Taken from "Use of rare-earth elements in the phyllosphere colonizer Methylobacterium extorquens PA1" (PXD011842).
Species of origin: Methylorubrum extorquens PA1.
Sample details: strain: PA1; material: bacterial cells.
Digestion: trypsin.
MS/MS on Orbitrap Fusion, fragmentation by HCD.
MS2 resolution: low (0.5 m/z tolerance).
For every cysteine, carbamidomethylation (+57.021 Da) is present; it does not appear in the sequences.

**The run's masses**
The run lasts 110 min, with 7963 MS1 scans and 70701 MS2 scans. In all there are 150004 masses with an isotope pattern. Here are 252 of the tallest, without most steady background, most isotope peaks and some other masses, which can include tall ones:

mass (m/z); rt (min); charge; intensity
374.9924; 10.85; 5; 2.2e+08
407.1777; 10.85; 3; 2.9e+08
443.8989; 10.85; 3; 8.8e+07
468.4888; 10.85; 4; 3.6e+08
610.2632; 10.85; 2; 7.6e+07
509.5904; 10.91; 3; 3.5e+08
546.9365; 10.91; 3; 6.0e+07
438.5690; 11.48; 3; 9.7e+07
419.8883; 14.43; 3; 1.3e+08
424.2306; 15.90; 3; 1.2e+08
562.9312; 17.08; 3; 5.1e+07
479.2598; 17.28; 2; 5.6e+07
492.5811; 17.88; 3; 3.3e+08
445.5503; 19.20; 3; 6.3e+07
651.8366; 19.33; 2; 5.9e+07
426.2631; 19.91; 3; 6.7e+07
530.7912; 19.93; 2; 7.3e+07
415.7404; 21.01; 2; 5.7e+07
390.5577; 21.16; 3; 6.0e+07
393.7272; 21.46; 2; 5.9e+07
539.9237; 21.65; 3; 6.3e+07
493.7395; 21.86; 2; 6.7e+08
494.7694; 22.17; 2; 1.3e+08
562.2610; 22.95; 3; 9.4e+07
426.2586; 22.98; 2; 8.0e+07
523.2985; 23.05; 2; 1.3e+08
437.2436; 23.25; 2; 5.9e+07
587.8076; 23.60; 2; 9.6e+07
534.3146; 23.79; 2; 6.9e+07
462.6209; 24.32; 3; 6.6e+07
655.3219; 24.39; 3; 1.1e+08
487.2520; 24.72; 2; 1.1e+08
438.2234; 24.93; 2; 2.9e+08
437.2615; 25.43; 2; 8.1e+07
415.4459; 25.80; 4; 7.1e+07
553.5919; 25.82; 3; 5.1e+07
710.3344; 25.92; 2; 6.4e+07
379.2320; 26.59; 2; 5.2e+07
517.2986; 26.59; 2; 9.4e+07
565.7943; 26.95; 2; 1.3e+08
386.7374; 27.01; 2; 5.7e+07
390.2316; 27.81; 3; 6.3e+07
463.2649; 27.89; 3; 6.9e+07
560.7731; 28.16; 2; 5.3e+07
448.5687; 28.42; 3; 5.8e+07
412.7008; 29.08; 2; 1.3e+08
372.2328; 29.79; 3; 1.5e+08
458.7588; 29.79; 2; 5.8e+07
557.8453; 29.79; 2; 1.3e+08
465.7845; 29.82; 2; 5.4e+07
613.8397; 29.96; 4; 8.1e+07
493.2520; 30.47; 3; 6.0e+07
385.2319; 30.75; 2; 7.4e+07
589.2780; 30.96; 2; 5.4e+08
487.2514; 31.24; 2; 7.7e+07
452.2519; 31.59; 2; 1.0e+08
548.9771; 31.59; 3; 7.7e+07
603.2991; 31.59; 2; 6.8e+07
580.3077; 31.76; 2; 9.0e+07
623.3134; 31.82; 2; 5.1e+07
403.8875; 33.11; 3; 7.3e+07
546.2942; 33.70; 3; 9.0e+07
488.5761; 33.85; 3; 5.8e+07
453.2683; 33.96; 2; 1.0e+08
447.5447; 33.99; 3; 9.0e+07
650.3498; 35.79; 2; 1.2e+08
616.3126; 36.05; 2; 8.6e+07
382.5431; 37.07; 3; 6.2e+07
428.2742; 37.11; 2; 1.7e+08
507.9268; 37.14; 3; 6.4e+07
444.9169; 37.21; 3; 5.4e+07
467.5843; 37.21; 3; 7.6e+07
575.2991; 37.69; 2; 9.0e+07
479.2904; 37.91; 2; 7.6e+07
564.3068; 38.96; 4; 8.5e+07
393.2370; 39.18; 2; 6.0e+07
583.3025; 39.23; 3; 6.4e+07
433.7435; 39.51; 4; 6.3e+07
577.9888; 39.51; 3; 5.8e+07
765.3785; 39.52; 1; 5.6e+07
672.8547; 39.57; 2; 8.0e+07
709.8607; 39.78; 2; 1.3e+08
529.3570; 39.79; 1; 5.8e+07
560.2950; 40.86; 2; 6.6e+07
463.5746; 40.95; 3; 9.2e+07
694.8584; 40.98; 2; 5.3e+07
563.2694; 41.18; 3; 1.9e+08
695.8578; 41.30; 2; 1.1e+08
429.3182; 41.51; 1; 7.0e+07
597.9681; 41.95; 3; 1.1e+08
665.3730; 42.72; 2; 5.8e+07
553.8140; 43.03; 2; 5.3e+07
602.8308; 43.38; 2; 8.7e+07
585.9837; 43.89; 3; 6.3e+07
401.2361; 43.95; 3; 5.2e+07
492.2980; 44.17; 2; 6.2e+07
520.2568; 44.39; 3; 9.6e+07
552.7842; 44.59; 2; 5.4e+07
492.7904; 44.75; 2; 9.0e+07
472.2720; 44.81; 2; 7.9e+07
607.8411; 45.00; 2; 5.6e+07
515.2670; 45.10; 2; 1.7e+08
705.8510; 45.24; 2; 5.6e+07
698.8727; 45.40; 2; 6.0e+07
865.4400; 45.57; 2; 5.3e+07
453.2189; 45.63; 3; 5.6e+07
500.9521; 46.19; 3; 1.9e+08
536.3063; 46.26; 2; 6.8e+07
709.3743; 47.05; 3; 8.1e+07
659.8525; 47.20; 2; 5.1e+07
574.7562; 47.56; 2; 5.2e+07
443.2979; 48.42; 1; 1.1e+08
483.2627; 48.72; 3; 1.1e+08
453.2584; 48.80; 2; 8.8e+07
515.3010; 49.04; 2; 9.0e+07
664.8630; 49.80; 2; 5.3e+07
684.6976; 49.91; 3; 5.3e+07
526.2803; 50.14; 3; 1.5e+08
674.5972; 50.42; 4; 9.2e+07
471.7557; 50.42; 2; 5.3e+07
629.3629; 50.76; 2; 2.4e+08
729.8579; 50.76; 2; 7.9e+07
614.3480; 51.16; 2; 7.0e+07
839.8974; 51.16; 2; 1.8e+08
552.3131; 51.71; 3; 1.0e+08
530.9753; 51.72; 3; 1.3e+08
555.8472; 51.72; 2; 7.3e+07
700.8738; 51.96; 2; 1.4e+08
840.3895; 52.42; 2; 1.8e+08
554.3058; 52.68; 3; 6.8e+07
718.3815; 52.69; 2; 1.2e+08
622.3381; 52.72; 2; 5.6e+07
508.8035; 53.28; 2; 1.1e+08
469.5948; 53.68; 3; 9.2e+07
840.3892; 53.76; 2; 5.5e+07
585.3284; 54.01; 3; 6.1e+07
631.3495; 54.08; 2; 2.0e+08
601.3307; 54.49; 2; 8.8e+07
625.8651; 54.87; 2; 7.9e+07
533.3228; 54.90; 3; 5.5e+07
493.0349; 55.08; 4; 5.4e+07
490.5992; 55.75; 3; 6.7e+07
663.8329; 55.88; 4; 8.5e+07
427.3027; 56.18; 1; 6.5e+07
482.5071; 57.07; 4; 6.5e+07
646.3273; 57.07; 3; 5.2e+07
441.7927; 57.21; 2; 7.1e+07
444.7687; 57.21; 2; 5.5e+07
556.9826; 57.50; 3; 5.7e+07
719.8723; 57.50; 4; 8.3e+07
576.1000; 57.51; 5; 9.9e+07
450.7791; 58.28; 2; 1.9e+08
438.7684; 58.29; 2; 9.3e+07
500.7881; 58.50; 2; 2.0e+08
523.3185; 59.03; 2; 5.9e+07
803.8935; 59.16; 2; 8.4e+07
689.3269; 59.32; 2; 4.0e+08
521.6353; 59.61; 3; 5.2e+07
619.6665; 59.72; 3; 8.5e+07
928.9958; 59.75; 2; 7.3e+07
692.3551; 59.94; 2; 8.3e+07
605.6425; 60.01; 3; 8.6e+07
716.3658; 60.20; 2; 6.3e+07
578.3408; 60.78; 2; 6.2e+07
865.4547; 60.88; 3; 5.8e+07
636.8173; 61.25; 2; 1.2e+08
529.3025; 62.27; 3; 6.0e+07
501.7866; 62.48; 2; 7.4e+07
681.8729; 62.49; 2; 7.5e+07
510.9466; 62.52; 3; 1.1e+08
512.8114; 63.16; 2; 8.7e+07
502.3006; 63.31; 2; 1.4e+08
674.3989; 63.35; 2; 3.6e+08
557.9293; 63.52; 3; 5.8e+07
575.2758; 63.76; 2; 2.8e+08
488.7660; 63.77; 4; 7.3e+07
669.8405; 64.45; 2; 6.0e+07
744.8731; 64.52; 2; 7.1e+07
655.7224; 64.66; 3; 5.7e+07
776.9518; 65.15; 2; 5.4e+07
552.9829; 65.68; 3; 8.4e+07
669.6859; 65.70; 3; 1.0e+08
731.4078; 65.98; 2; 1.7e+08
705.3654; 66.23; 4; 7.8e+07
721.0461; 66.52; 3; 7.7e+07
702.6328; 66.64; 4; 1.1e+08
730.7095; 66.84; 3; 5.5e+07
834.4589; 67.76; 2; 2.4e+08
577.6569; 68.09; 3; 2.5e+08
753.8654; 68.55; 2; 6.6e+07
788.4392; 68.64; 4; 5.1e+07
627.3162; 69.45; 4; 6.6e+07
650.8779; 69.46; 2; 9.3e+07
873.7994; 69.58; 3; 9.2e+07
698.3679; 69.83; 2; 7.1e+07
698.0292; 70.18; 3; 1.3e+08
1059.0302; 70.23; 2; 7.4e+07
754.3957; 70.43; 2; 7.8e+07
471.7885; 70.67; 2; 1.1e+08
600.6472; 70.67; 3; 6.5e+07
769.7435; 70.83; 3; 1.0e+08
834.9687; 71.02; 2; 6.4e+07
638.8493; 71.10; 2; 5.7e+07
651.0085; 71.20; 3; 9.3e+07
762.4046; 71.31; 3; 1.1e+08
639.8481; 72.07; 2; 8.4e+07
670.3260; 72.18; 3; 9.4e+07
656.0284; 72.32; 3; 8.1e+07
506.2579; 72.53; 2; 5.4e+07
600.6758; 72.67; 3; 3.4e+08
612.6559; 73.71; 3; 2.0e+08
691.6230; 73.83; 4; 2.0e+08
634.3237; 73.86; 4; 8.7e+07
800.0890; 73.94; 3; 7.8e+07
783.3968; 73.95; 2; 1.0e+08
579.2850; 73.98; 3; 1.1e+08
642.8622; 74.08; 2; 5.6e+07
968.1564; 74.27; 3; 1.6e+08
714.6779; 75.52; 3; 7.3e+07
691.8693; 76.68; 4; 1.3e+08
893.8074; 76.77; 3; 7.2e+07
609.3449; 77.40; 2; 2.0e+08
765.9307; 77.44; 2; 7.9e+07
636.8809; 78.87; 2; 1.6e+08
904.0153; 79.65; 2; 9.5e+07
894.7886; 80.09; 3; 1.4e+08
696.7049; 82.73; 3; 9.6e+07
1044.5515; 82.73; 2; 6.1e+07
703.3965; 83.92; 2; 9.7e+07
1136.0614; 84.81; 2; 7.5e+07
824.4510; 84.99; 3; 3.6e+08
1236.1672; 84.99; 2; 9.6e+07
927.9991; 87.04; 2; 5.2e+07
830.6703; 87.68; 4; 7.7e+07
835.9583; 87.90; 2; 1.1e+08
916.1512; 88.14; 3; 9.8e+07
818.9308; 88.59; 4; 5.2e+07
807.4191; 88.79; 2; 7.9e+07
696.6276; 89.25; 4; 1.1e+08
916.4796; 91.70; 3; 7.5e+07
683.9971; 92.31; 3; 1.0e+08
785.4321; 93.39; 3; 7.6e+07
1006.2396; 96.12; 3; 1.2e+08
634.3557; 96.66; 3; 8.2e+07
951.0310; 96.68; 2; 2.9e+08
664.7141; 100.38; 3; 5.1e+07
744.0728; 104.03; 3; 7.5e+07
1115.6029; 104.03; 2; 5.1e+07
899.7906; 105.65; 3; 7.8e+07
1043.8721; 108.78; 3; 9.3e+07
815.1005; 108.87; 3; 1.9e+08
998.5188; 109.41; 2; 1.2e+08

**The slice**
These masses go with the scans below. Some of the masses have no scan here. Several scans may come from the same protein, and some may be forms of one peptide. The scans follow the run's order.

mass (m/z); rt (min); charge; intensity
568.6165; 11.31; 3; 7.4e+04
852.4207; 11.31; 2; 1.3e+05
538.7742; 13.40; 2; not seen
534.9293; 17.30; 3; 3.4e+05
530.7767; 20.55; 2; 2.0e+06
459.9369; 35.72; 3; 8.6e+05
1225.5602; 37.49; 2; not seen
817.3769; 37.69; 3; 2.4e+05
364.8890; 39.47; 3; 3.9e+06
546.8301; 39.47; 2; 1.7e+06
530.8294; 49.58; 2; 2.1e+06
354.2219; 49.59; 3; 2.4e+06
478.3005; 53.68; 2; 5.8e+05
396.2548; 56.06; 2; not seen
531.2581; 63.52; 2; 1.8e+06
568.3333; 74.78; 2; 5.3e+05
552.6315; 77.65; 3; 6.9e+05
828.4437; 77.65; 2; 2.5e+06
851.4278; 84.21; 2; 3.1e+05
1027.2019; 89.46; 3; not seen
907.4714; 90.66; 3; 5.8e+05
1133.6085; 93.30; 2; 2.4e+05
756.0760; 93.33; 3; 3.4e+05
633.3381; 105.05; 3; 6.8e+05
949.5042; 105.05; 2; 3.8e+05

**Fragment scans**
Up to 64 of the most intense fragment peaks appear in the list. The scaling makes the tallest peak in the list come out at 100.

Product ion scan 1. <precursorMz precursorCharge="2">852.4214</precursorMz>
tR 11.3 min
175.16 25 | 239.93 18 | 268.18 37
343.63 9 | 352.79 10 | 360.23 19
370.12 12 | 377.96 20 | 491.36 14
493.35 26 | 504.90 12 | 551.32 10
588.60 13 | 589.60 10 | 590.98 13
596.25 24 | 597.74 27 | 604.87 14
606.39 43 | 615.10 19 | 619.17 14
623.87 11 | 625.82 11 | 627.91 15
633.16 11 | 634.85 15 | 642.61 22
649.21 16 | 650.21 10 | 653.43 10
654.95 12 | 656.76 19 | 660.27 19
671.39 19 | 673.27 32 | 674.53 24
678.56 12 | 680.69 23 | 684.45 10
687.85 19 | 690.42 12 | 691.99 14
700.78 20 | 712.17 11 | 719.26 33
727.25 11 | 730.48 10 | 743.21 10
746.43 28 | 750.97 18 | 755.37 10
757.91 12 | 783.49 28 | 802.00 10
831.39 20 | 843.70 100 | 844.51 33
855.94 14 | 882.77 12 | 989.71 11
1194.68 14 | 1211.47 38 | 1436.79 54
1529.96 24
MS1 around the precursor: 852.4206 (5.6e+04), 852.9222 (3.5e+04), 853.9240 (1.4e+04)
Plausible peptides:
* (-17.03)-QRPQPGQQQGQQGQR - 90%
Source protein: TIGR02302 family protein (TK0001_4468, A0A2N9AUZ5, Methylorubrum extorquens)
Peaks accounted for: p-H2O²⁺ (843.70); y13 (1436.79); y11²⁺ (606.39); y11 (1211.47); b2 (268.18); y13²⁺ (719.26); y6 (673.27); b4 (493.35); y1 (175.16); y3 (360.23); y11-NH3 (1194.68)

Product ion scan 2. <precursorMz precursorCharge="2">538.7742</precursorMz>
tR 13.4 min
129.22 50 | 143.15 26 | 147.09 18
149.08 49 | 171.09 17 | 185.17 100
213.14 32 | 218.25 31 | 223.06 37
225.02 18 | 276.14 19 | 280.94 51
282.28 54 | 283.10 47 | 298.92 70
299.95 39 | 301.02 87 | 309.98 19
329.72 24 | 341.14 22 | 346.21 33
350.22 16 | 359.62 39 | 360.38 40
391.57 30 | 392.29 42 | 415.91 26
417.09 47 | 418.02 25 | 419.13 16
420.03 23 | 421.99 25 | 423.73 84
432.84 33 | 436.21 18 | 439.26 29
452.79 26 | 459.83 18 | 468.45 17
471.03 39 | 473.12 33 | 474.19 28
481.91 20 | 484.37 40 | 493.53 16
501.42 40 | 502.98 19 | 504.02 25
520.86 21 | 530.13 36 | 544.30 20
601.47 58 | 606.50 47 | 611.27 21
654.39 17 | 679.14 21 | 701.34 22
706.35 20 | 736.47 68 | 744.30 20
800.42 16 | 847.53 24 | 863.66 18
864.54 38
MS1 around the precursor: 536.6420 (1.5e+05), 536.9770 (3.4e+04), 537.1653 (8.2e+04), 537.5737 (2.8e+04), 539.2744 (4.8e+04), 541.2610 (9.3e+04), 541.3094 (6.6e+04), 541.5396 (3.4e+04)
Plausible peptides:
* LVQGDM(+15.99)AQAK - 99%
Source protein: 1-(5-phosphoribosyl)-5-[(5-phosphoribosylamino)methylideneamino] imidazole-4-carboxamide isomerase (hisA, A0A1S1P8S8, Methylorubrum extorquens)
Peaks accounted for: a2 (185.17); y7 (736.47); y1-H2O (129.22); y4 (417.09); y8 (864.54); p-H2O²⁺ (530.13); y3 (346.21); y8²⁺ (432.84); b2 (213.14); y2 (218.25); b3 (341.14); y6 (679.14); y1 (147.09)

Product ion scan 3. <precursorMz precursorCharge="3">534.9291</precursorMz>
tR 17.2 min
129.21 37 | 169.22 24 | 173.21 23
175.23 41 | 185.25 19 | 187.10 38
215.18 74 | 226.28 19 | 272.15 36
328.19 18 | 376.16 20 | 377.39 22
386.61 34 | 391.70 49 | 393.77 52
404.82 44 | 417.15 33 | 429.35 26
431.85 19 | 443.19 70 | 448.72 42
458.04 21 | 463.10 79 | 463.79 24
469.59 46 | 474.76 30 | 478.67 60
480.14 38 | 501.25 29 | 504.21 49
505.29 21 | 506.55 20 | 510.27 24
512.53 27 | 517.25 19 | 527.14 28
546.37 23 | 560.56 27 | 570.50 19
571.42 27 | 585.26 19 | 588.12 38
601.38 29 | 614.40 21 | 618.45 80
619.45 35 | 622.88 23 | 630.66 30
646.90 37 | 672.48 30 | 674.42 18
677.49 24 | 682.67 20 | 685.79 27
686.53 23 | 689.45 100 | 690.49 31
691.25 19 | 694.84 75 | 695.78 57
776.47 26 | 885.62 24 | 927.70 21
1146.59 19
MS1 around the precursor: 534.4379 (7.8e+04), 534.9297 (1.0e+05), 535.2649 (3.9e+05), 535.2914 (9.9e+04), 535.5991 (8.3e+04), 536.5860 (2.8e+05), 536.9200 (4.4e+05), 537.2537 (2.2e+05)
Plausible peptides:
* VDPKGDNTSANSIER - 99%
Source protein: Chemotaxis protein CheA (Mchl_1809, B7KUG7, Methylorubrum extorquens)
Peaks accounted for: y6 (689.45); y5 (618.45); y13²⁺ (694.84); b2 (215.18); y4 (504.21); y1 (175.23); a2 (187.10); y5 M+1 (619.45); y6 M+1 (690.49); y6-NH3 (672.48); y5-NH3 (601.38); y7 (776.47); y13³⁺ (463.79); b9²⁺ (458.04); y4 M+1 (505.29); y11-NH3 (1146.59)

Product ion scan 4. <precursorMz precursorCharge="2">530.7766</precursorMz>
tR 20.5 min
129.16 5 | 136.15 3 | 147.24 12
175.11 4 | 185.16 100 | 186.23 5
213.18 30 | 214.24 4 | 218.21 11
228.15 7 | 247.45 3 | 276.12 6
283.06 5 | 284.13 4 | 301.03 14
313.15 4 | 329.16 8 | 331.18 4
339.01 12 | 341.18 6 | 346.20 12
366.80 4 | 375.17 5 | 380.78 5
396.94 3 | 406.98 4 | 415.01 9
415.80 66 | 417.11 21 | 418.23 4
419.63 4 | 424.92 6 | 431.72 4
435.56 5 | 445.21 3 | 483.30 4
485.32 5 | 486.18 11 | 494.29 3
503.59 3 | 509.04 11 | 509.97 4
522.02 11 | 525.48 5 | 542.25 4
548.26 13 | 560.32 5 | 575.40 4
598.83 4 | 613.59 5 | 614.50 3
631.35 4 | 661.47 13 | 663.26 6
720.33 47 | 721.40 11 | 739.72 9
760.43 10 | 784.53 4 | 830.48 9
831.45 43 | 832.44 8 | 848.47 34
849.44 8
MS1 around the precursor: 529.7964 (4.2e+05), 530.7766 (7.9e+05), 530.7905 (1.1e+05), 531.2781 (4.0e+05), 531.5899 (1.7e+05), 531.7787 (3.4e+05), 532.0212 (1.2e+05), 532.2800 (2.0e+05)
Against scan 2, the neutral mass is about 16.00 Da lighter. The peaks in common include scan 2's b2, b3, y1, y2, y3 and y4. Shifted by that mass: scan 2's y6 to 663.26, y7 to 720.33, y8 to 848.47.
Plausible peptides:
* LVQGDMAQAK - 99%
Source protein: 1-(5-phosphoribosyl)-5-[(5-phosphoribosylamino)methylideneamino] imidazole-4-carboxamide isomerase (hisA, A0A1S1P8S8, Methylorubrum extorquens)
Peaks accounted for: a2 (185.16); y8-H2O²⁺ (415.80); y7 (720.33); y8 (848.47); b2 (213.18); y4 (417.11); y5 (548.26); y3 (346.20); y1 (147.24); y7 M+1 (721.40); p-H2O²⁺ (522.02); y2 (218.21); y8-H2O (830.48); y8 M+1 (849.44); y3-NH3 (329.16); y6 (663.26); b3 (341.18); a5 (485.32); y1-H2O (129.16); y4 M+1 (418.23); a3 (313.15)

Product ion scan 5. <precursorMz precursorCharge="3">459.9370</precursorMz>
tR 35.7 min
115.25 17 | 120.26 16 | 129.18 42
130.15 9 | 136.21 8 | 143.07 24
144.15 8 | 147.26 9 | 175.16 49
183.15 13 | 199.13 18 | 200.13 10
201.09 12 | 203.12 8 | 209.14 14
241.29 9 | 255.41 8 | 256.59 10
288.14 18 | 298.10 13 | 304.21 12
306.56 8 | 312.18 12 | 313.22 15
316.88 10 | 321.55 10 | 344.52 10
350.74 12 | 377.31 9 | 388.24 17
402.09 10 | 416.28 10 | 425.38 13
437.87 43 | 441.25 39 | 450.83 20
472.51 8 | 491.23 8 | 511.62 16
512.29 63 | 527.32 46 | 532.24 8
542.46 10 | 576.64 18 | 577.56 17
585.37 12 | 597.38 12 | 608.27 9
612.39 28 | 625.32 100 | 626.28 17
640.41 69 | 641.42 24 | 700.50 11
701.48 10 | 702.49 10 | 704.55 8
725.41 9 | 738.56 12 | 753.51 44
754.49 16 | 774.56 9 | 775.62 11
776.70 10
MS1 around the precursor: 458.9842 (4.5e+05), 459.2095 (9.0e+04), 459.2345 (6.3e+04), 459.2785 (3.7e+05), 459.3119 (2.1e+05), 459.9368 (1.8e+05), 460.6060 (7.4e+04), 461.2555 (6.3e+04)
Plausible peptides:
* ERLQLILAHER - 98%
Source protein: Cell division topological specificity factor (minE, A9W265, Methylorubrum extorquens)
Peaks accounted for: y5 or y10²⁺ (625.32); b5 (640.41); y4 (512.29); y1 (175.16); b4 (527.32); b6 (753.51); y3 (441.25); b5 M+1 (641.42); b6 M+1 (754.49); y5²⁺ (313.22); y2 (304.21); b6²⁺ (377.31)

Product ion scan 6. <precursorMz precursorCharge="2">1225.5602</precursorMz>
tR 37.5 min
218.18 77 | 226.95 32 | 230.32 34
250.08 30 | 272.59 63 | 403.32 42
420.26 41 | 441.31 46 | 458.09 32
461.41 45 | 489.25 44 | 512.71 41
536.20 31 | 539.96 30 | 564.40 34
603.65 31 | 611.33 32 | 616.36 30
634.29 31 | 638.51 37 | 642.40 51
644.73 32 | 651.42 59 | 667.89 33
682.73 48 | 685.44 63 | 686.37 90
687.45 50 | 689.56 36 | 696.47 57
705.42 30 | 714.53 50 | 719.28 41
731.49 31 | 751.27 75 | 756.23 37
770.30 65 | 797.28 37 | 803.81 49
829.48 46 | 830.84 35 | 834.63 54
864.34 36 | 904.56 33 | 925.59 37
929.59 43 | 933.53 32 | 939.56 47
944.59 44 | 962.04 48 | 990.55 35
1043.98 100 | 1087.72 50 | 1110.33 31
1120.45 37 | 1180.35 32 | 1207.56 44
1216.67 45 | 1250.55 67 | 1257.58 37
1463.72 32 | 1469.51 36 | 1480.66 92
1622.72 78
Plausible peptides:
* LVGQSAQSGAATETESDEVEAGDAK - 90%
Source protein: Chemotaxis protein CheA (Mchl_1809, B7KUG7, Methylorubrum extorquens)
Peaks accounted for: y14 (1480.66); y16 (1622.72); y2 (218.18); y12 (1250.55); y5 (461.41); p-H2O²⁺ (1216.67); y9 (933.53)

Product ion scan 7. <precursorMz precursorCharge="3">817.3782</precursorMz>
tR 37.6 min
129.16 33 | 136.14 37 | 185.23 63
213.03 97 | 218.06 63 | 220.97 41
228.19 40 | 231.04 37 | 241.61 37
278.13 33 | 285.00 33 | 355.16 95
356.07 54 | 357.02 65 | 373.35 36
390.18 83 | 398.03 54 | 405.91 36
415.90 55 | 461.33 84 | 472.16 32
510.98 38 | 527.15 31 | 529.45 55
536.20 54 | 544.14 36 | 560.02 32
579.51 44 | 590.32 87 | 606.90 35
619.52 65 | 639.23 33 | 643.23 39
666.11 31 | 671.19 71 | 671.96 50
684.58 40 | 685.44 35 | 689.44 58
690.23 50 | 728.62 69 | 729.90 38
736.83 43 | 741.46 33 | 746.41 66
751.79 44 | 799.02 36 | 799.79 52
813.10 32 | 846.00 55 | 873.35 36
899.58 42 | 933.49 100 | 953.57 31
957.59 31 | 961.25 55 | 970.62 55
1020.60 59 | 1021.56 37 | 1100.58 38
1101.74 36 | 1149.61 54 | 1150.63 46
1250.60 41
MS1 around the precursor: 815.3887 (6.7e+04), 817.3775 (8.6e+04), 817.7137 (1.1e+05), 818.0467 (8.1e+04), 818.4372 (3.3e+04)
The same neutral mass as scan 6, in a different charge state and at about the same time. The peaks in common include that scan's y5, y9 and y12.
Plausible peptides:
* LVGQSAQSGAATETESDEVEAGDAK - 99%
Source protein: Chemotaxis protein CheA (Mchl_1809, B7KUG7, Methylorubrum extorquens)
Peaks accounted for: y9 (933.49); y6 (590.32); y5 (461.33); y4 (390.18); a2 (185.23); y10 (1020.60); y7 (689.44); b11 (970.62); y11 (1149.61); b12²⁺ (536.20); y11 M+1 (1150.63); b10 (899.58); y12 (1250.60); y10 M+1 (1021.56); y1-H2O (129.16)

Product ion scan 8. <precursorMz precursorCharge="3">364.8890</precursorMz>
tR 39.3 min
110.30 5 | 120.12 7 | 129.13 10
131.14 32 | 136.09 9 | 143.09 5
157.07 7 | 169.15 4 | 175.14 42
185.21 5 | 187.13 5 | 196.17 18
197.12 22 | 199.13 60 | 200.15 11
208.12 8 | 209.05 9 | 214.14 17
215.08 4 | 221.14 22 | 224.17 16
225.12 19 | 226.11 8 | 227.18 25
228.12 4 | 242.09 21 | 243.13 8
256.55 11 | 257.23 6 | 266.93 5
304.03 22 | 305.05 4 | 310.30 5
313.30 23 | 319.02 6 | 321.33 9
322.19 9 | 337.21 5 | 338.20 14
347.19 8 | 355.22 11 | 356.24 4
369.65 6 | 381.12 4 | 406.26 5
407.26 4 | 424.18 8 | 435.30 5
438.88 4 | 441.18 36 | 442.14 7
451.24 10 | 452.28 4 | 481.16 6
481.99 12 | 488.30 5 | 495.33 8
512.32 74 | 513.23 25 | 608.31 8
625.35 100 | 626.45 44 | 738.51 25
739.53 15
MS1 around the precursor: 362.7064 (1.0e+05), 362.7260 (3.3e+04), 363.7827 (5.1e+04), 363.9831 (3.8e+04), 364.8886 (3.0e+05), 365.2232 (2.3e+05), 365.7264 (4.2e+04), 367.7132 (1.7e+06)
Against scan 5, the neutral mass is about 285.14 Da lighter. The peaks in common include scan 5's y1, y3, y4 and y5²⁺. Moved by the same mass: that scan's b4 to 242.09 (b2 here), b5 to 355.22 (b3 here).
Plausible peptides:
* LQLILAHER - 99%
Source protein: Cell division topological specificity factor (minE, A9W265, Methylorubrum extorquens)
Peaks accounted for: y5 (625.35); y4 (512.32); y5 M+1 (626.45); y1 (175.14); y3 (441.18); y6 (738.51); y4 M+1 (513.23); y5²⁺ (313.30); y3²⁺ (221.14); b2 (242.09); b2-NH3 (225.12); a2 (214.14); b2-H2O (224.17); y6 M+1 (739.53); b3-NH3 (338.20); b3 (355.22); y4²⁺ (256.55); y3-NH3 (424.18); y5-NH3 (608.31); y1-H2O (157.07); y3 M+1 (442.14); y6²⁺ (369.65); b3-H2O (337.21)

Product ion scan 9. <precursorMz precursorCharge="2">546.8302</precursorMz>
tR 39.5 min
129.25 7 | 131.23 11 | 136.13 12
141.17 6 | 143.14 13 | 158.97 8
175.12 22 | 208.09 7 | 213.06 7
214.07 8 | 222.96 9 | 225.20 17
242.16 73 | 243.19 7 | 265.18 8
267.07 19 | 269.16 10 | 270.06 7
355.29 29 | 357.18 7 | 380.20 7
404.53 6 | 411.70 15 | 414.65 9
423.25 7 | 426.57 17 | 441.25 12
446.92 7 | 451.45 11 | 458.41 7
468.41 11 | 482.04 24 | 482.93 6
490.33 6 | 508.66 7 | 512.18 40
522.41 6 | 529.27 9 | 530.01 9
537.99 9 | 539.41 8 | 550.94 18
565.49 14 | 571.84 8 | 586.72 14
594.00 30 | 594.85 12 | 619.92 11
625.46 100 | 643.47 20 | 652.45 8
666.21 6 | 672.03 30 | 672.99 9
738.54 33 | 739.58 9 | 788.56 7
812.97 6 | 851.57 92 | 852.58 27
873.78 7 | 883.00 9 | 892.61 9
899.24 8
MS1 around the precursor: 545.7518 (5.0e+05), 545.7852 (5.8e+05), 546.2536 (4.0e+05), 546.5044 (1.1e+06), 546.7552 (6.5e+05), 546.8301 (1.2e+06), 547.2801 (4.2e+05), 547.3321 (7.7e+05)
The same neutral mass as scan 8, in a different charge state and at about the same time. The peaks in common include scan 8's b2, b3, y1, y3, y4, y5 and y6.
Plausible peptides:
* LQLILAHER - 99%
Source protein: Cell division topological specificity factor (minE, A9W265, Methylorubrum extorquens)
Peaks accounted for: y5 (625.46); y7 (851.57); b2 (242.16); y4 (512.18); y6 (738.54); b3 (355.29); y7 M+1 (852.58); y1 (175.12); b2-NH3 (225.20); y7²⁺ (426.57); y3 (441.25); b4 (468.41); y6 M+1 (739.58); p-H2O²⁺ (537.99); b6 (652.45); y3-H2O (423.25); y8²⁺ (490.33)

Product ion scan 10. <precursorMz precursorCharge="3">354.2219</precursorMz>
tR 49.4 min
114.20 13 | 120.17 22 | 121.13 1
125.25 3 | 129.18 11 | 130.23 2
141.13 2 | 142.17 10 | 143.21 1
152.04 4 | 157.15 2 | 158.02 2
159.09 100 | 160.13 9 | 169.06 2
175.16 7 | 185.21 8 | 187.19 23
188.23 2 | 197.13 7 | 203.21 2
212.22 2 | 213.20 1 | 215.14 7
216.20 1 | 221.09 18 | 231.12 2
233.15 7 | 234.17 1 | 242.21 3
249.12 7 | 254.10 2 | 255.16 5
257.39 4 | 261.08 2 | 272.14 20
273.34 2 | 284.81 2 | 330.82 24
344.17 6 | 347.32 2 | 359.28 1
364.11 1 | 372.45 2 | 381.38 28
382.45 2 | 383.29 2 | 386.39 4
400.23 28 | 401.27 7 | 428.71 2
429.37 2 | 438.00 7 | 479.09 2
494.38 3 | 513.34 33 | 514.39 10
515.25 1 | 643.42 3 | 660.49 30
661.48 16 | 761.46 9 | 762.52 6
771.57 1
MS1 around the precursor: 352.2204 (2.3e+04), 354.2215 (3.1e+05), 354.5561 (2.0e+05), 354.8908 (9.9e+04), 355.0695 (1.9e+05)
Plausible peptides:
* SVLTFLKPR - 99%
Source protein: Cell division topological specificity factor (minE, A9W265, Methylorubrum extorquens)
Peaks accounted for: a2 (159.09); y4 (513.34); y5 (660.49); y6²⁺ (381.38); y3 (400.23); y5²⁺ (330.82); b2 (187.19); F immonium (120.17); y2 (272.14); y5³⁺ (221.09); y4 M+1 (514.39); y6 (761.46); b4 (401.27); y7²⁺ (438.00); y1 (175.16); y6 M+1 (762.52); y2-NH3 (255.16); y4²⁺ (257.39)

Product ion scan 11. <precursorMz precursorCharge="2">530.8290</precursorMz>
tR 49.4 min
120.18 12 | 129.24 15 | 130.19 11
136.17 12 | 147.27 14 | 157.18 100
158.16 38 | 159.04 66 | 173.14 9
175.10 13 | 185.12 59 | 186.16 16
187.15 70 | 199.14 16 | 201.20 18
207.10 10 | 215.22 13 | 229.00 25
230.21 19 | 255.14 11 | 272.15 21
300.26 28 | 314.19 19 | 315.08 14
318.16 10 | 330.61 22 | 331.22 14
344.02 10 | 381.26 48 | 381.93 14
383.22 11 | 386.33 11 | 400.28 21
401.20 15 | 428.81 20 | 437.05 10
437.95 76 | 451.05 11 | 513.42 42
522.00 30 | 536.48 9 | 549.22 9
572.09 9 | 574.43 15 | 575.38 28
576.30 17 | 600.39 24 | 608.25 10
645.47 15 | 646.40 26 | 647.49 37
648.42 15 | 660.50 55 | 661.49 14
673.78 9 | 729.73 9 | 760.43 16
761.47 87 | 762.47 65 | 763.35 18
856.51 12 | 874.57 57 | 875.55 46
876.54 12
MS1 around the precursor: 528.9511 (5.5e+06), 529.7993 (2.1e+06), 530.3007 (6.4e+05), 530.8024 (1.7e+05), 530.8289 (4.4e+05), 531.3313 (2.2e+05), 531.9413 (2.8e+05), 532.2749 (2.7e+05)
The same neutral mass as scan 10, at another charge and at about the same time. Recurring here: scan 10's b2, y1, y3, y4, y5, y6, y6²⁺ and y7²⁺.
Plausible peptides:
* SVLTFLKPR - 99%
Source protein: Cell division topological specificity factor (minE, A9W265, Methylorubrum extorquens)
Peaks accounted for: y1-H2O (157.18); y6 (761.47); y7²⁺ (437.95); b2 (187.15); a2 (159.04); y7 (874.57); y5 (660.50); y6²⁺ (381.26); y4 (513.42); p-H2O²⁺ (522.00); b3 (300.26); y3 (400.28); y2 or a3 (272.15); y1 (175.10); F immonium (120.18); y2-NH3 (255.14); b4-H2O (383.22)

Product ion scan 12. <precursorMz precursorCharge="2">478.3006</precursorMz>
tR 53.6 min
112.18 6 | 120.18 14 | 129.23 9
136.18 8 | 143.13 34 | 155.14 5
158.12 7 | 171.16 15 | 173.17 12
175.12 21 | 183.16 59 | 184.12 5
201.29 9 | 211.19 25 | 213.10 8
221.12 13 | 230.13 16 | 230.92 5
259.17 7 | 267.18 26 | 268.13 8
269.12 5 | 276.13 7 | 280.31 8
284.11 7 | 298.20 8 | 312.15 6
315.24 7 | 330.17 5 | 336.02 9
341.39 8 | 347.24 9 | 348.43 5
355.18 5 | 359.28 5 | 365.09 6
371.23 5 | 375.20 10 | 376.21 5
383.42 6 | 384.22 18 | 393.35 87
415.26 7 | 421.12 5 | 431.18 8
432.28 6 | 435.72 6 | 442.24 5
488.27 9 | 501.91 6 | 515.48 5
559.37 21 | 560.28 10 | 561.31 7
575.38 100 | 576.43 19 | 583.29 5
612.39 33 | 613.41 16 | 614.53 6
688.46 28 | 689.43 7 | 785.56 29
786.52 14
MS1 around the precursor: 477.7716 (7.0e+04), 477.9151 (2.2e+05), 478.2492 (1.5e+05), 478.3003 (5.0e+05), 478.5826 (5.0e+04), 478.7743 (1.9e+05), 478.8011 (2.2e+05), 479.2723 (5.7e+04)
Plausible peptides:
* AVPLSLVTR - 99%
Source protein: Chemotaxis protein CheA (Mchl_1809, B7KUG7, Methylorubrum extorquens)
Peaks accounted for: y5 (575.38); y7²⁺ (393.35); a2 (143.13); y7 (785.56); y6 (688.46); y1 (175.12); y5 M+1 (576.43); b2 (171.16); y7 M+1 (786.52); y3 (375.20); y4 (488.27); y2 (276.13); y6 M+1 (689.43); y2-NH3 (259.17); y1-NH3 (158.12)

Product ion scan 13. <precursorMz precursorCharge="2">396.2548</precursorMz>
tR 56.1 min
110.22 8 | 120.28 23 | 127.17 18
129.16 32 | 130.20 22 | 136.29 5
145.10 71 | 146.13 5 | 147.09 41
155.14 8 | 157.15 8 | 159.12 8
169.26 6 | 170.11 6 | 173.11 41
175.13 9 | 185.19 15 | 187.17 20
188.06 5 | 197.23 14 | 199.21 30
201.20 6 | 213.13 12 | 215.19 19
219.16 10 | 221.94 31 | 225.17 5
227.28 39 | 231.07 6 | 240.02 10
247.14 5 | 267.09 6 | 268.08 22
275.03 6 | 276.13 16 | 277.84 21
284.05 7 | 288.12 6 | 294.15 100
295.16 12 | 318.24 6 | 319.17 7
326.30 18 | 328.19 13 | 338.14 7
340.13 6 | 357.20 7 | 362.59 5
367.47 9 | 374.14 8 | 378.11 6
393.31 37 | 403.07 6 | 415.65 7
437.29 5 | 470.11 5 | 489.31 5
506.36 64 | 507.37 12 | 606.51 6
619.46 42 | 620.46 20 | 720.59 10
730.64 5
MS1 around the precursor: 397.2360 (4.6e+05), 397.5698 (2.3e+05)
Plausible peptides:
* ATLLVFK - 99%
Source protein: Chemotaxis protein CheA (Mchl_1809, B7KUG7, Methylorubrum extorquens)
Peaks accounted for: y2 (294.15); a2 (145.10); y4 (506.36); y5 (619.46); b2 (173.11); y1 (147.09); y3 (393.31); y1-H2O (129.16); b3-H2O (268.08); y5 M+1 (620.46); y2-H2O (276.13); y4 M+1 (507.37); y6 (720.59); b2-H2O (155.14); y4-NH3 (489.31)

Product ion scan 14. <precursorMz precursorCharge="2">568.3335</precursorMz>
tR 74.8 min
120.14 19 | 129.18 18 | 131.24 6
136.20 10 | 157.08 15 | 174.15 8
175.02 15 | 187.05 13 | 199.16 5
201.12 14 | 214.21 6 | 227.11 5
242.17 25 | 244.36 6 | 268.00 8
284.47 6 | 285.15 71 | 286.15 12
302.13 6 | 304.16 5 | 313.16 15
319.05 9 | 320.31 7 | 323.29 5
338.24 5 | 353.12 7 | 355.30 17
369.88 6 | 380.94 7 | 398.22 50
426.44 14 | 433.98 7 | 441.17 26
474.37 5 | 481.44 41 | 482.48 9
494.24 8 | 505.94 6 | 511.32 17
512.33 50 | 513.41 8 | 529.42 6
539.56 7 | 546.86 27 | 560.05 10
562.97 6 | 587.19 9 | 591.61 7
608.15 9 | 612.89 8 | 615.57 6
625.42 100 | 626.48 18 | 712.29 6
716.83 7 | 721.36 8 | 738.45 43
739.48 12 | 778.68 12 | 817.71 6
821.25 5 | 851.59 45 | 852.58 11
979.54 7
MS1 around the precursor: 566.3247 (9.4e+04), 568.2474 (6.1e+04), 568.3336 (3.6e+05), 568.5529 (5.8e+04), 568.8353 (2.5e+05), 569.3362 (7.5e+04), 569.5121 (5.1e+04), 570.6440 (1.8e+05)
Against scan 9, this peptide measures about 43.01 Da heavier. Shared peaks include that scan's y1, y3, y4, y5, y6, y7 and y7²⁺. Moved by the same mass: scan 9's b2 to 285.15, b3 to 398.22, b4 to 511.32.
Plausible peptides:
* (+43.01)-LQLILAHER - 90%
Source protein: Cell division topological specificity factor (minE, A9W265, Methylorubrum extorquens)
Peaks accounted for: y5 (625.42); b2 (285.15); y4 (512.33); b3 (398.22); y7 (851.59); y6 (738.45); b8²⁺ or y8-H2O²⁺ (481.44); y3 (441.17); y5 M+1 (626.48); a1 (129.18); b4 (511.32); b1 (157.08); y5²⁺ (313.16); y1 (175.02); y7²⁺ (426.44); y6 M+1 (739.48); y7 M+1 (852.58); b2-NH3 (268.00); y4 M+1 (513.41); y6-NH3 (721.36); y8 (979.54); y6²⁺ (369.88); y2 (304.16)

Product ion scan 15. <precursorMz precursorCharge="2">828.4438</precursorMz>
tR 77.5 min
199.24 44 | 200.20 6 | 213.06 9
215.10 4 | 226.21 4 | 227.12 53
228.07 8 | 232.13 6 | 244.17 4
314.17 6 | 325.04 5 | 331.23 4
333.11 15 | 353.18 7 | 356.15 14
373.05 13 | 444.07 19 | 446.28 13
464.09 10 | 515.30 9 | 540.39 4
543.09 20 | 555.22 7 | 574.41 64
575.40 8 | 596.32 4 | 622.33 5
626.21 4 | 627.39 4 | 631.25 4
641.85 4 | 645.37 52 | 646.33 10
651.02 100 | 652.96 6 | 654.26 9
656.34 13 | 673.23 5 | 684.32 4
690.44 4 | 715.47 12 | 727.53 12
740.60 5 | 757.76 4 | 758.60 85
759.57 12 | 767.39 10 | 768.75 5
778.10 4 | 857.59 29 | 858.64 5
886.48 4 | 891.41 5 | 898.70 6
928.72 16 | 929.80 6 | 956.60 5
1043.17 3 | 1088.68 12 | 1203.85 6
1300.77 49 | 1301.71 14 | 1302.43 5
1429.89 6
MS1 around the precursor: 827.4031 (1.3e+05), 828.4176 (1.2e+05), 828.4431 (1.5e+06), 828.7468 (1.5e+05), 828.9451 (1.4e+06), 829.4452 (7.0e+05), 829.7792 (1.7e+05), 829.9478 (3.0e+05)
Plausible peptides:
* LLEPDCAVLAGAITGR - 99%
Source protein: 1-(5-phosphoribosyl)-5-[(5-phosphoribosylamino)methylideneamino] imidazole-4-carboxamide isomerase (hisA, A0A1S1P8S8, Methylorubrum extorquens)
Peaks accounted for: y13²⁺ (651.02); y8 (758.60); y6 (574.41); b2 (227.12); y7 (645.37); y13 (1300.77); a2 (199.24); y9 (857.59); y10 (928.72); y3 (333.11); y13 M+1 (1301.71); b3 (356.15); y4 (446.28); y8 M+1 (759.57); y11 (1088.68); y14²⁺ (715.47); y7 M+1 (646.33); y6 M+1 (575.40); y2 (232.13); b8 (898.70); y12 (1203.85); y10 M+1 (929.80); y14 (1429.89); y9 M+1 (858.64); y8-H2O (740.60); a5 (540.39); y2-NH3 (215.10)

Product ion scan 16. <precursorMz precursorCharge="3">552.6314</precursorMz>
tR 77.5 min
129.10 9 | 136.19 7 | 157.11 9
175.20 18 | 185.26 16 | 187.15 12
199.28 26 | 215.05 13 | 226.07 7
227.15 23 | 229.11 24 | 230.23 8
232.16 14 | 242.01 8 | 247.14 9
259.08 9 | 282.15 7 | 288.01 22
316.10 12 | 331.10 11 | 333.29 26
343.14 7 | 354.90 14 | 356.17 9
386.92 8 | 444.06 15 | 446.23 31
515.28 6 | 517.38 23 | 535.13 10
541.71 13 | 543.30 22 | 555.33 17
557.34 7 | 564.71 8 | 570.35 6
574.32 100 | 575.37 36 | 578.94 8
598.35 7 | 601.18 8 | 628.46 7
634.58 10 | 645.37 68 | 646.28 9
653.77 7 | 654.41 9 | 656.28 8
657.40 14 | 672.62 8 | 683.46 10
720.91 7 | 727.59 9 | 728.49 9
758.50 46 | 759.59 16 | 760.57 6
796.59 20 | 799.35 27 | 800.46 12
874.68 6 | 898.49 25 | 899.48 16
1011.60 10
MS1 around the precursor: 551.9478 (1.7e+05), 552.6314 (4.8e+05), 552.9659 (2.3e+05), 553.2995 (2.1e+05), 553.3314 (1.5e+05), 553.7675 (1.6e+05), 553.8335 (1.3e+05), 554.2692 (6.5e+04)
The same neutral mass as scan 15, in a different charge state and at about the same time. The peaks in common include that scan's b3, b8, y2, y3, y4, y6, y7 and y8.
Plausible peptides:
* LLEPDCAVLAGAITGR - 99%
Source protein: 1-(5-phosphoribosyl)-5-[(5-phosphoribosylamino)methylideneamino] imidazole-4-carboxamide isomerase (hisA, A0A1S1P8S8, Methylorubrum extorquens)
Peaks accounted for: y6 (574.32); y7 (645.37); y8 (758.50); y6 M+1 (575.37); y4 (446.23); b7 (799.35); a2 (199.28); y3 (333.29); b8 (898.49); y5 (517.38); b2 (227.15); y1 (175.20); b8 M+1 (899.48); y8 M+1 (759.59); y2 (232.16); b10²⁺ (541.71); b7 M+1 (800.46); b9 (1011.60); b3 (356.17); y7 M+1 (646.28); y1-H2O (157.11); y6-NH3 (557.34); b11²⁺ (570.35)

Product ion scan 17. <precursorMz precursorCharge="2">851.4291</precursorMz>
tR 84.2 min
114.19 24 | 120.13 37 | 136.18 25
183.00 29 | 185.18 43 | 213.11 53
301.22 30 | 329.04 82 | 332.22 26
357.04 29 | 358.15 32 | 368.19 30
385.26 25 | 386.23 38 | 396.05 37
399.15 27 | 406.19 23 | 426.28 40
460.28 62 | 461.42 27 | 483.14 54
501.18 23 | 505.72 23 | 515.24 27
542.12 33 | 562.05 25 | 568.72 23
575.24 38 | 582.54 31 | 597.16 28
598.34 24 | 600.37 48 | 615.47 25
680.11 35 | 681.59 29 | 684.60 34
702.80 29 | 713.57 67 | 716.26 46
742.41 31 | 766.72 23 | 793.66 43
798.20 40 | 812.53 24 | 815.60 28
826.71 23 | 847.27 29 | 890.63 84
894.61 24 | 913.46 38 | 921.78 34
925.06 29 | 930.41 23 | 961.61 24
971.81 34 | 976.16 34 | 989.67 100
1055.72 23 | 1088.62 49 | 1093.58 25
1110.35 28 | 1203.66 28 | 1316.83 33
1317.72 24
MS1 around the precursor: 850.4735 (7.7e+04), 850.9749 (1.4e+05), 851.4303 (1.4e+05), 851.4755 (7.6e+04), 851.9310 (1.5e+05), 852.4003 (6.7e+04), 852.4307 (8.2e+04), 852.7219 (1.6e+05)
Plausible peptides:
* GSAGLDLVVSDLDMPGR - 99%
Source protein: Chemotaxis protein CheA (Mchl_1809, B7KUG7, Methylorubrum extorquens)
Peaks accounted for: y9 (989.67); y8 (890.63); y3 (329.04); b8 (713.57); y4 (460.28); b6-H2O (483.14); y10 (1088.62); y5 (575.24); b5 (386.23); y12 (1316.83); b5-H2O (368.19); b9 (812.53); y12 M+1 (1317.72); b6 (501.18)

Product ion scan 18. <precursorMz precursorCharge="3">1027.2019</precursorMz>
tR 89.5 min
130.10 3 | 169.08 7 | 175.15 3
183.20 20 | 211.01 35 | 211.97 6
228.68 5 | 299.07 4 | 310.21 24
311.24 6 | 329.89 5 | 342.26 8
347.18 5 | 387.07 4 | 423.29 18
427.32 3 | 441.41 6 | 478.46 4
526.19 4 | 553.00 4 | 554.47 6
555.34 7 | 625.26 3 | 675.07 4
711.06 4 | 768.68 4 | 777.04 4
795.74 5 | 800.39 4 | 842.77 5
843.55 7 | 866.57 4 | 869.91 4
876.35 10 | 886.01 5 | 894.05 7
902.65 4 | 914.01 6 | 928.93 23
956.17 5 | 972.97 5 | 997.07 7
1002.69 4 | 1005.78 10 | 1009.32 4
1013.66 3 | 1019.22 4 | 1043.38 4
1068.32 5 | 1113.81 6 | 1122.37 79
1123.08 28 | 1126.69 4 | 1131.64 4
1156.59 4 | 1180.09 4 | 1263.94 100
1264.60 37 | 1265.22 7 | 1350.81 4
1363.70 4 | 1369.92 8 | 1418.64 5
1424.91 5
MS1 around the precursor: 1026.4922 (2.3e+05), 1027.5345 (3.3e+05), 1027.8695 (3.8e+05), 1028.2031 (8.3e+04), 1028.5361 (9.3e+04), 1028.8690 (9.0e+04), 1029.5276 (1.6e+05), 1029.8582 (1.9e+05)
Plausible peptides:
* LMPLVPADPSVPIRSEGNQALVVFSDGDR - 90%
Source protein: Chemotaxis protein CheA (Mchl_1809, B7KUG7, Methylorubrum extorquens)
Peaks accounted for: y24²⁺ (1263.94); y21²⁺ (1122.37); b18-H2O²⁺ or b18-NH3²⁺ (928.93); b3 (342.26); y26²⁺ (1369.92); b5 (554.47); y3 (347.18); y1 (175.15)

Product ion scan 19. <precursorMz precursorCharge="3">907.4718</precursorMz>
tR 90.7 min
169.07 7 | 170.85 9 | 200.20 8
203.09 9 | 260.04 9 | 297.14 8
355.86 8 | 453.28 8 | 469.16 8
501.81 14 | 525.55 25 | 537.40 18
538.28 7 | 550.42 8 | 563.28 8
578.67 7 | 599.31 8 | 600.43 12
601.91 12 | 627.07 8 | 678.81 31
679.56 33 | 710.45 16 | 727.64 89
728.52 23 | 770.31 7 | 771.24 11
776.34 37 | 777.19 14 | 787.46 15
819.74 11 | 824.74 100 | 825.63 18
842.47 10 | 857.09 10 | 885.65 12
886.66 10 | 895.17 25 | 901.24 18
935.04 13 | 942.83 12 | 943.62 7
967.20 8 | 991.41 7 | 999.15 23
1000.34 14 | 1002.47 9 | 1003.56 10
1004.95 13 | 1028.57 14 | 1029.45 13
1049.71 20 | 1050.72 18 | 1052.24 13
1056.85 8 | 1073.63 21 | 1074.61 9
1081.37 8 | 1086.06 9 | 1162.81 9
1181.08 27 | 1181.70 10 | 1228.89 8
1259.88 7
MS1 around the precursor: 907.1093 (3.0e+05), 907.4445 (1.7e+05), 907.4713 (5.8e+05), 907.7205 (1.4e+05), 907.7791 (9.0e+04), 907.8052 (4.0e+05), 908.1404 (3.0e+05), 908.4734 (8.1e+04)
Plausible peptides:
* MASDESPAAAAAPPPPPLPELPPIVER - 90%
Source protein: Chemotaxis protein CheA (Mchl_1809, B7KUG7, Methylorubrum extorquens)
Peaks accounted for: y15²⁺ (824.74); y13²⁺ (727.64); y14²⁺ (776.34); y12²⁺ (678.81); y9²⁺ (525.55); b12 (1073.63); y9 (1049.71); y6 (710.45); b17-H2O²⁺ or b8-H2O (771.24); b9-H2O (842.47); b2 (203.09); y10 (1162.81); b11 or y20²⁺ (1002.47); b12 M+1 (1074.61); y6²⁺ (355.86)

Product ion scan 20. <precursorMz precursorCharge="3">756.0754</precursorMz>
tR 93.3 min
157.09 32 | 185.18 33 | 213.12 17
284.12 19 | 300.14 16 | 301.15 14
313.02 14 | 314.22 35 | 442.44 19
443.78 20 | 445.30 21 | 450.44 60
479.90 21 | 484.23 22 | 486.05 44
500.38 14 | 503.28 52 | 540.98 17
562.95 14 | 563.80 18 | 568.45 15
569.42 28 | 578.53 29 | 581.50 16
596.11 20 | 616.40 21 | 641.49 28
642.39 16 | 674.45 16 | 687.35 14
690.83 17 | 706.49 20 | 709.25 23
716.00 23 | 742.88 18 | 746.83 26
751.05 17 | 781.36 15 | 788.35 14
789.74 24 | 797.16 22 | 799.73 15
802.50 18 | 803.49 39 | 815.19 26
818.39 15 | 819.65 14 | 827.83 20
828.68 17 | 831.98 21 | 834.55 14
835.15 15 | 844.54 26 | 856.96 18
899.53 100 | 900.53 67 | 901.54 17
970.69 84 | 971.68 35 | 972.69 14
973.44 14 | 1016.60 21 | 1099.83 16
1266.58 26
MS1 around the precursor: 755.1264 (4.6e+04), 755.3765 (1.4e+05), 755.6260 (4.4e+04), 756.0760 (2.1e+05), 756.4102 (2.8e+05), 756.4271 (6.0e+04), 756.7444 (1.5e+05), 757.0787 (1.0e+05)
Plausible peptides:
* LAEMPVIALTGTVAPDAIEQAR - 90%
Source protein: Chemotaxis protein CheA (Mchl_1809, B7KUG7, Methylorubrum extorquens)
Peaks accounted for: y8 (899.53); y9 (970.69); y8 M+1 (900.53); y8²⁺ (450.44); y4 (503.28); y9²⁺ (486.05); y9 M+1 (971.68); b3 (314.22); b2 (185.18); a2 or y1-H2O (157.09); b6 (641.49); y5 (616.40); b4 (445.30); y7 (802.50); b6 M+1 (642.39); y6 (687.35)

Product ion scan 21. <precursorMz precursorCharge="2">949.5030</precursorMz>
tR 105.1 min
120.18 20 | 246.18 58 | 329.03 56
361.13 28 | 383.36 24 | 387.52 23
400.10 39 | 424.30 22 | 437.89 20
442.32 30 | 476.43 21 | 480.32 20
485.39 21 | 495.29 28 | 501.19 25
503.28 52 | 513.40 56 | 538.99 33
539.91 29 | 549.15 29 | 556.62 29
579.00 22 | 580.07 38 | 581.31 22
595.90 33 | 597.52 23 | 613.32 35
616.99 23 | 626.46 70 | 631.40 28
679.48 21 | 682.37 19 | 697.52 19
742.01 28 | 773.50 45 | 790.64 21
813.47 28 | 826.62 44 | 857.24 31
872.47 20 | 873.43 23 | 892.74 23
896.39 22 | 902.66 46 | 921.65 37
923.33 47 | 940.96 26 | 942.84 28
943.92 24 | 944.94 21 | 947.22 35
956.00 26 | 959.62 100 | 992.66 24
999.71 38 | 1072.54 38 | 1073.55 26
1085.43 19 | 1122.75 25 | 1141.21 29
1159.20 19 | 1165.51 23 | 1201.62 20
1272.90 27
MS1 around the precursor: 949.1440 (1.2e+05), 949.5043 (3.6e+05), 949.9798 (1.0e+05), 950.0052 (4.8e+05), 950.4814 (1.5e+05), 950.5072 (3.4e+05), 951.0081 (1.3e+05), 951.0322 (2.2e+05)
Plausible peptides:
* SGLLAALAEIGEAAQAADAR - 99%
Source protein: Chemotaxis protein CheA (Mchl_1809, B7KUG7, Methylorubrum extorquens)
Peaks accounted for: y10 (959.62); b7 (626.46); y2 (246.18); b6 (513.40); y5 (503.28); y9 (902.66); y8 (773.50); b9 (826.62); y11 (1072.54); b10-H2O (921.65); b5 (442.32); b6-H2O (495.29); y6 (631.40); y3 (361.13); y13 (1272.90); y11 M+1 (1073.55); b5-H2O (424.30); b8-H2O (679.48); a6 or y5-H2O (485.39); y12 (1201.62); y10²⁺ (480.32); b8 (697.52)

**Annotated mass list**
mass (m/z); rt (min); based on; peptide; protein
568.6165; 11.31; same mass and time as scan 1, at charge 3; (-17.03)-QRPQPGQQQGQQGQR; TIGR02302 family protein (A0A2N9AUZ5)
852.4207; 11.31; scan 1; (-17.03)-QRPQPGQQQGQQGQR; TIGR02302 family protein (A0A2N9AUZ5)
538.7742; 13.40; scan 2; LVQGDM(+15.99)AQAK; hisA
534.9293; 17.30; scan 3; VDPKGDNTSANSIER; Chemotaxis protein CheA (B7KUG7)
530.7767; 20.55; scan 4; LVQGDMAQAK; hisA
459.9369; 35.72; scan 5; ERLQLILAHER; minE
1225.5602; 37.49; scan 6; LVGQSAQSGAATETESDEVEAGDAK; Chemotaxis protein CheA (B7KUG7)
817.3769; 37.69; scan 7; LVGQSAQSGAATETESDEVEAGDAK; Chemotaxis protein CheA (B7KUG7)
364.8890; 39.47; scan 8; LQLILAHER; minE
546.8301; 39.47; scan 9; LQLILAHER; minE
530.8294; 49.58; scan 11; SVLTFLKPR; minE
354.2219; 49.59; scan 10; SVLTFLKPR; minE
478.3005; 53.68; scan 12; AVPLSLVTR; Chemotaxis protein CheA (B7KUG7)
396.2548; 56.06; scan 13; ATLLVFK; Chemotaxis protein CheA (B7KUG7)
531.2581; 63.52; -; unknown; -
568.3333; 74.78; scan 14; (+43.01)-LQLILAHER; minE
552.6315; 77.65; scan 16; LLEPDCAVLAGAITGR; hisA
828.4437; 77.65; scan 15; LLEPDCAVLAGAITGR; hisA
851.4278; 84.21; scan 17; GSAGLDLVVSDLDMPGR; Chemotaxis protein CheA (B7KUG7)
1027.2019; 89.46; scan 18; LMPLVPADPSVPIRSEGNQALVVFSDGDR; Chemotaxis protein CheA (B7KUG7)
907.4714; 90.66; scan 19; MASDESPAAAAAPPPPPLPELPPIVER; Chemotaxis protein CheA (B7KUG7)
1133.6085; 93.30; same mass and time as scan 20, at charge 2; LAEMPVIALTGTVAPDAIEQAR; Chemotaxis protein CheA (B7KUG7)
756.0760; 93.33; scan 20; LAEMPVIALTGTVAPDAIEQAR; Chemotaxis protein CheA (B7KUG7)
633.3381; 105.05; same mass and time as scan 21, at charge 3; SGLLAALAEIGEAAQAADAR; Chemotaxis protein CheA (B7KUG7)
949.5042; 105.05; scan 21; SGLLAALAEIGEAAQAADAR; Chemotaxis protein CheA (B7KUG7)

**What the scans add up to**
- Scans 2, 4, 15 and 16: 2 peptides of 1-(5-phosphoribosyl)-5-[(5-phosphoribosylamino)methylideneamino] imidazole-4-carboxamide isomerase (hisA, A0A1S1P8S8, Methylorubrum extorquens). These scans cover residues 17-26 and 208-223 of its 255 residues.
- Scans 3, 6, 7, 12, 13, 17, 18, 19, 20 and 21: 9 peptides of Chemotaxis protein CheA (Mchl_1809, B7KUG7, Methylorubrum extorquens). These scans cover residues 121-147, 505-519, 620-651, 659-667, 691-719, 827-843, 859-880 and 894-913 of its 916 residues.
- Scans 5, 8, 9, 10, 11 and 14: 3 peptides of Cell division topological specificity factor (minE, A9W265, Methylorubrum extorquens). These scans cover residues 2-10 and 18-28 of its 95 residues.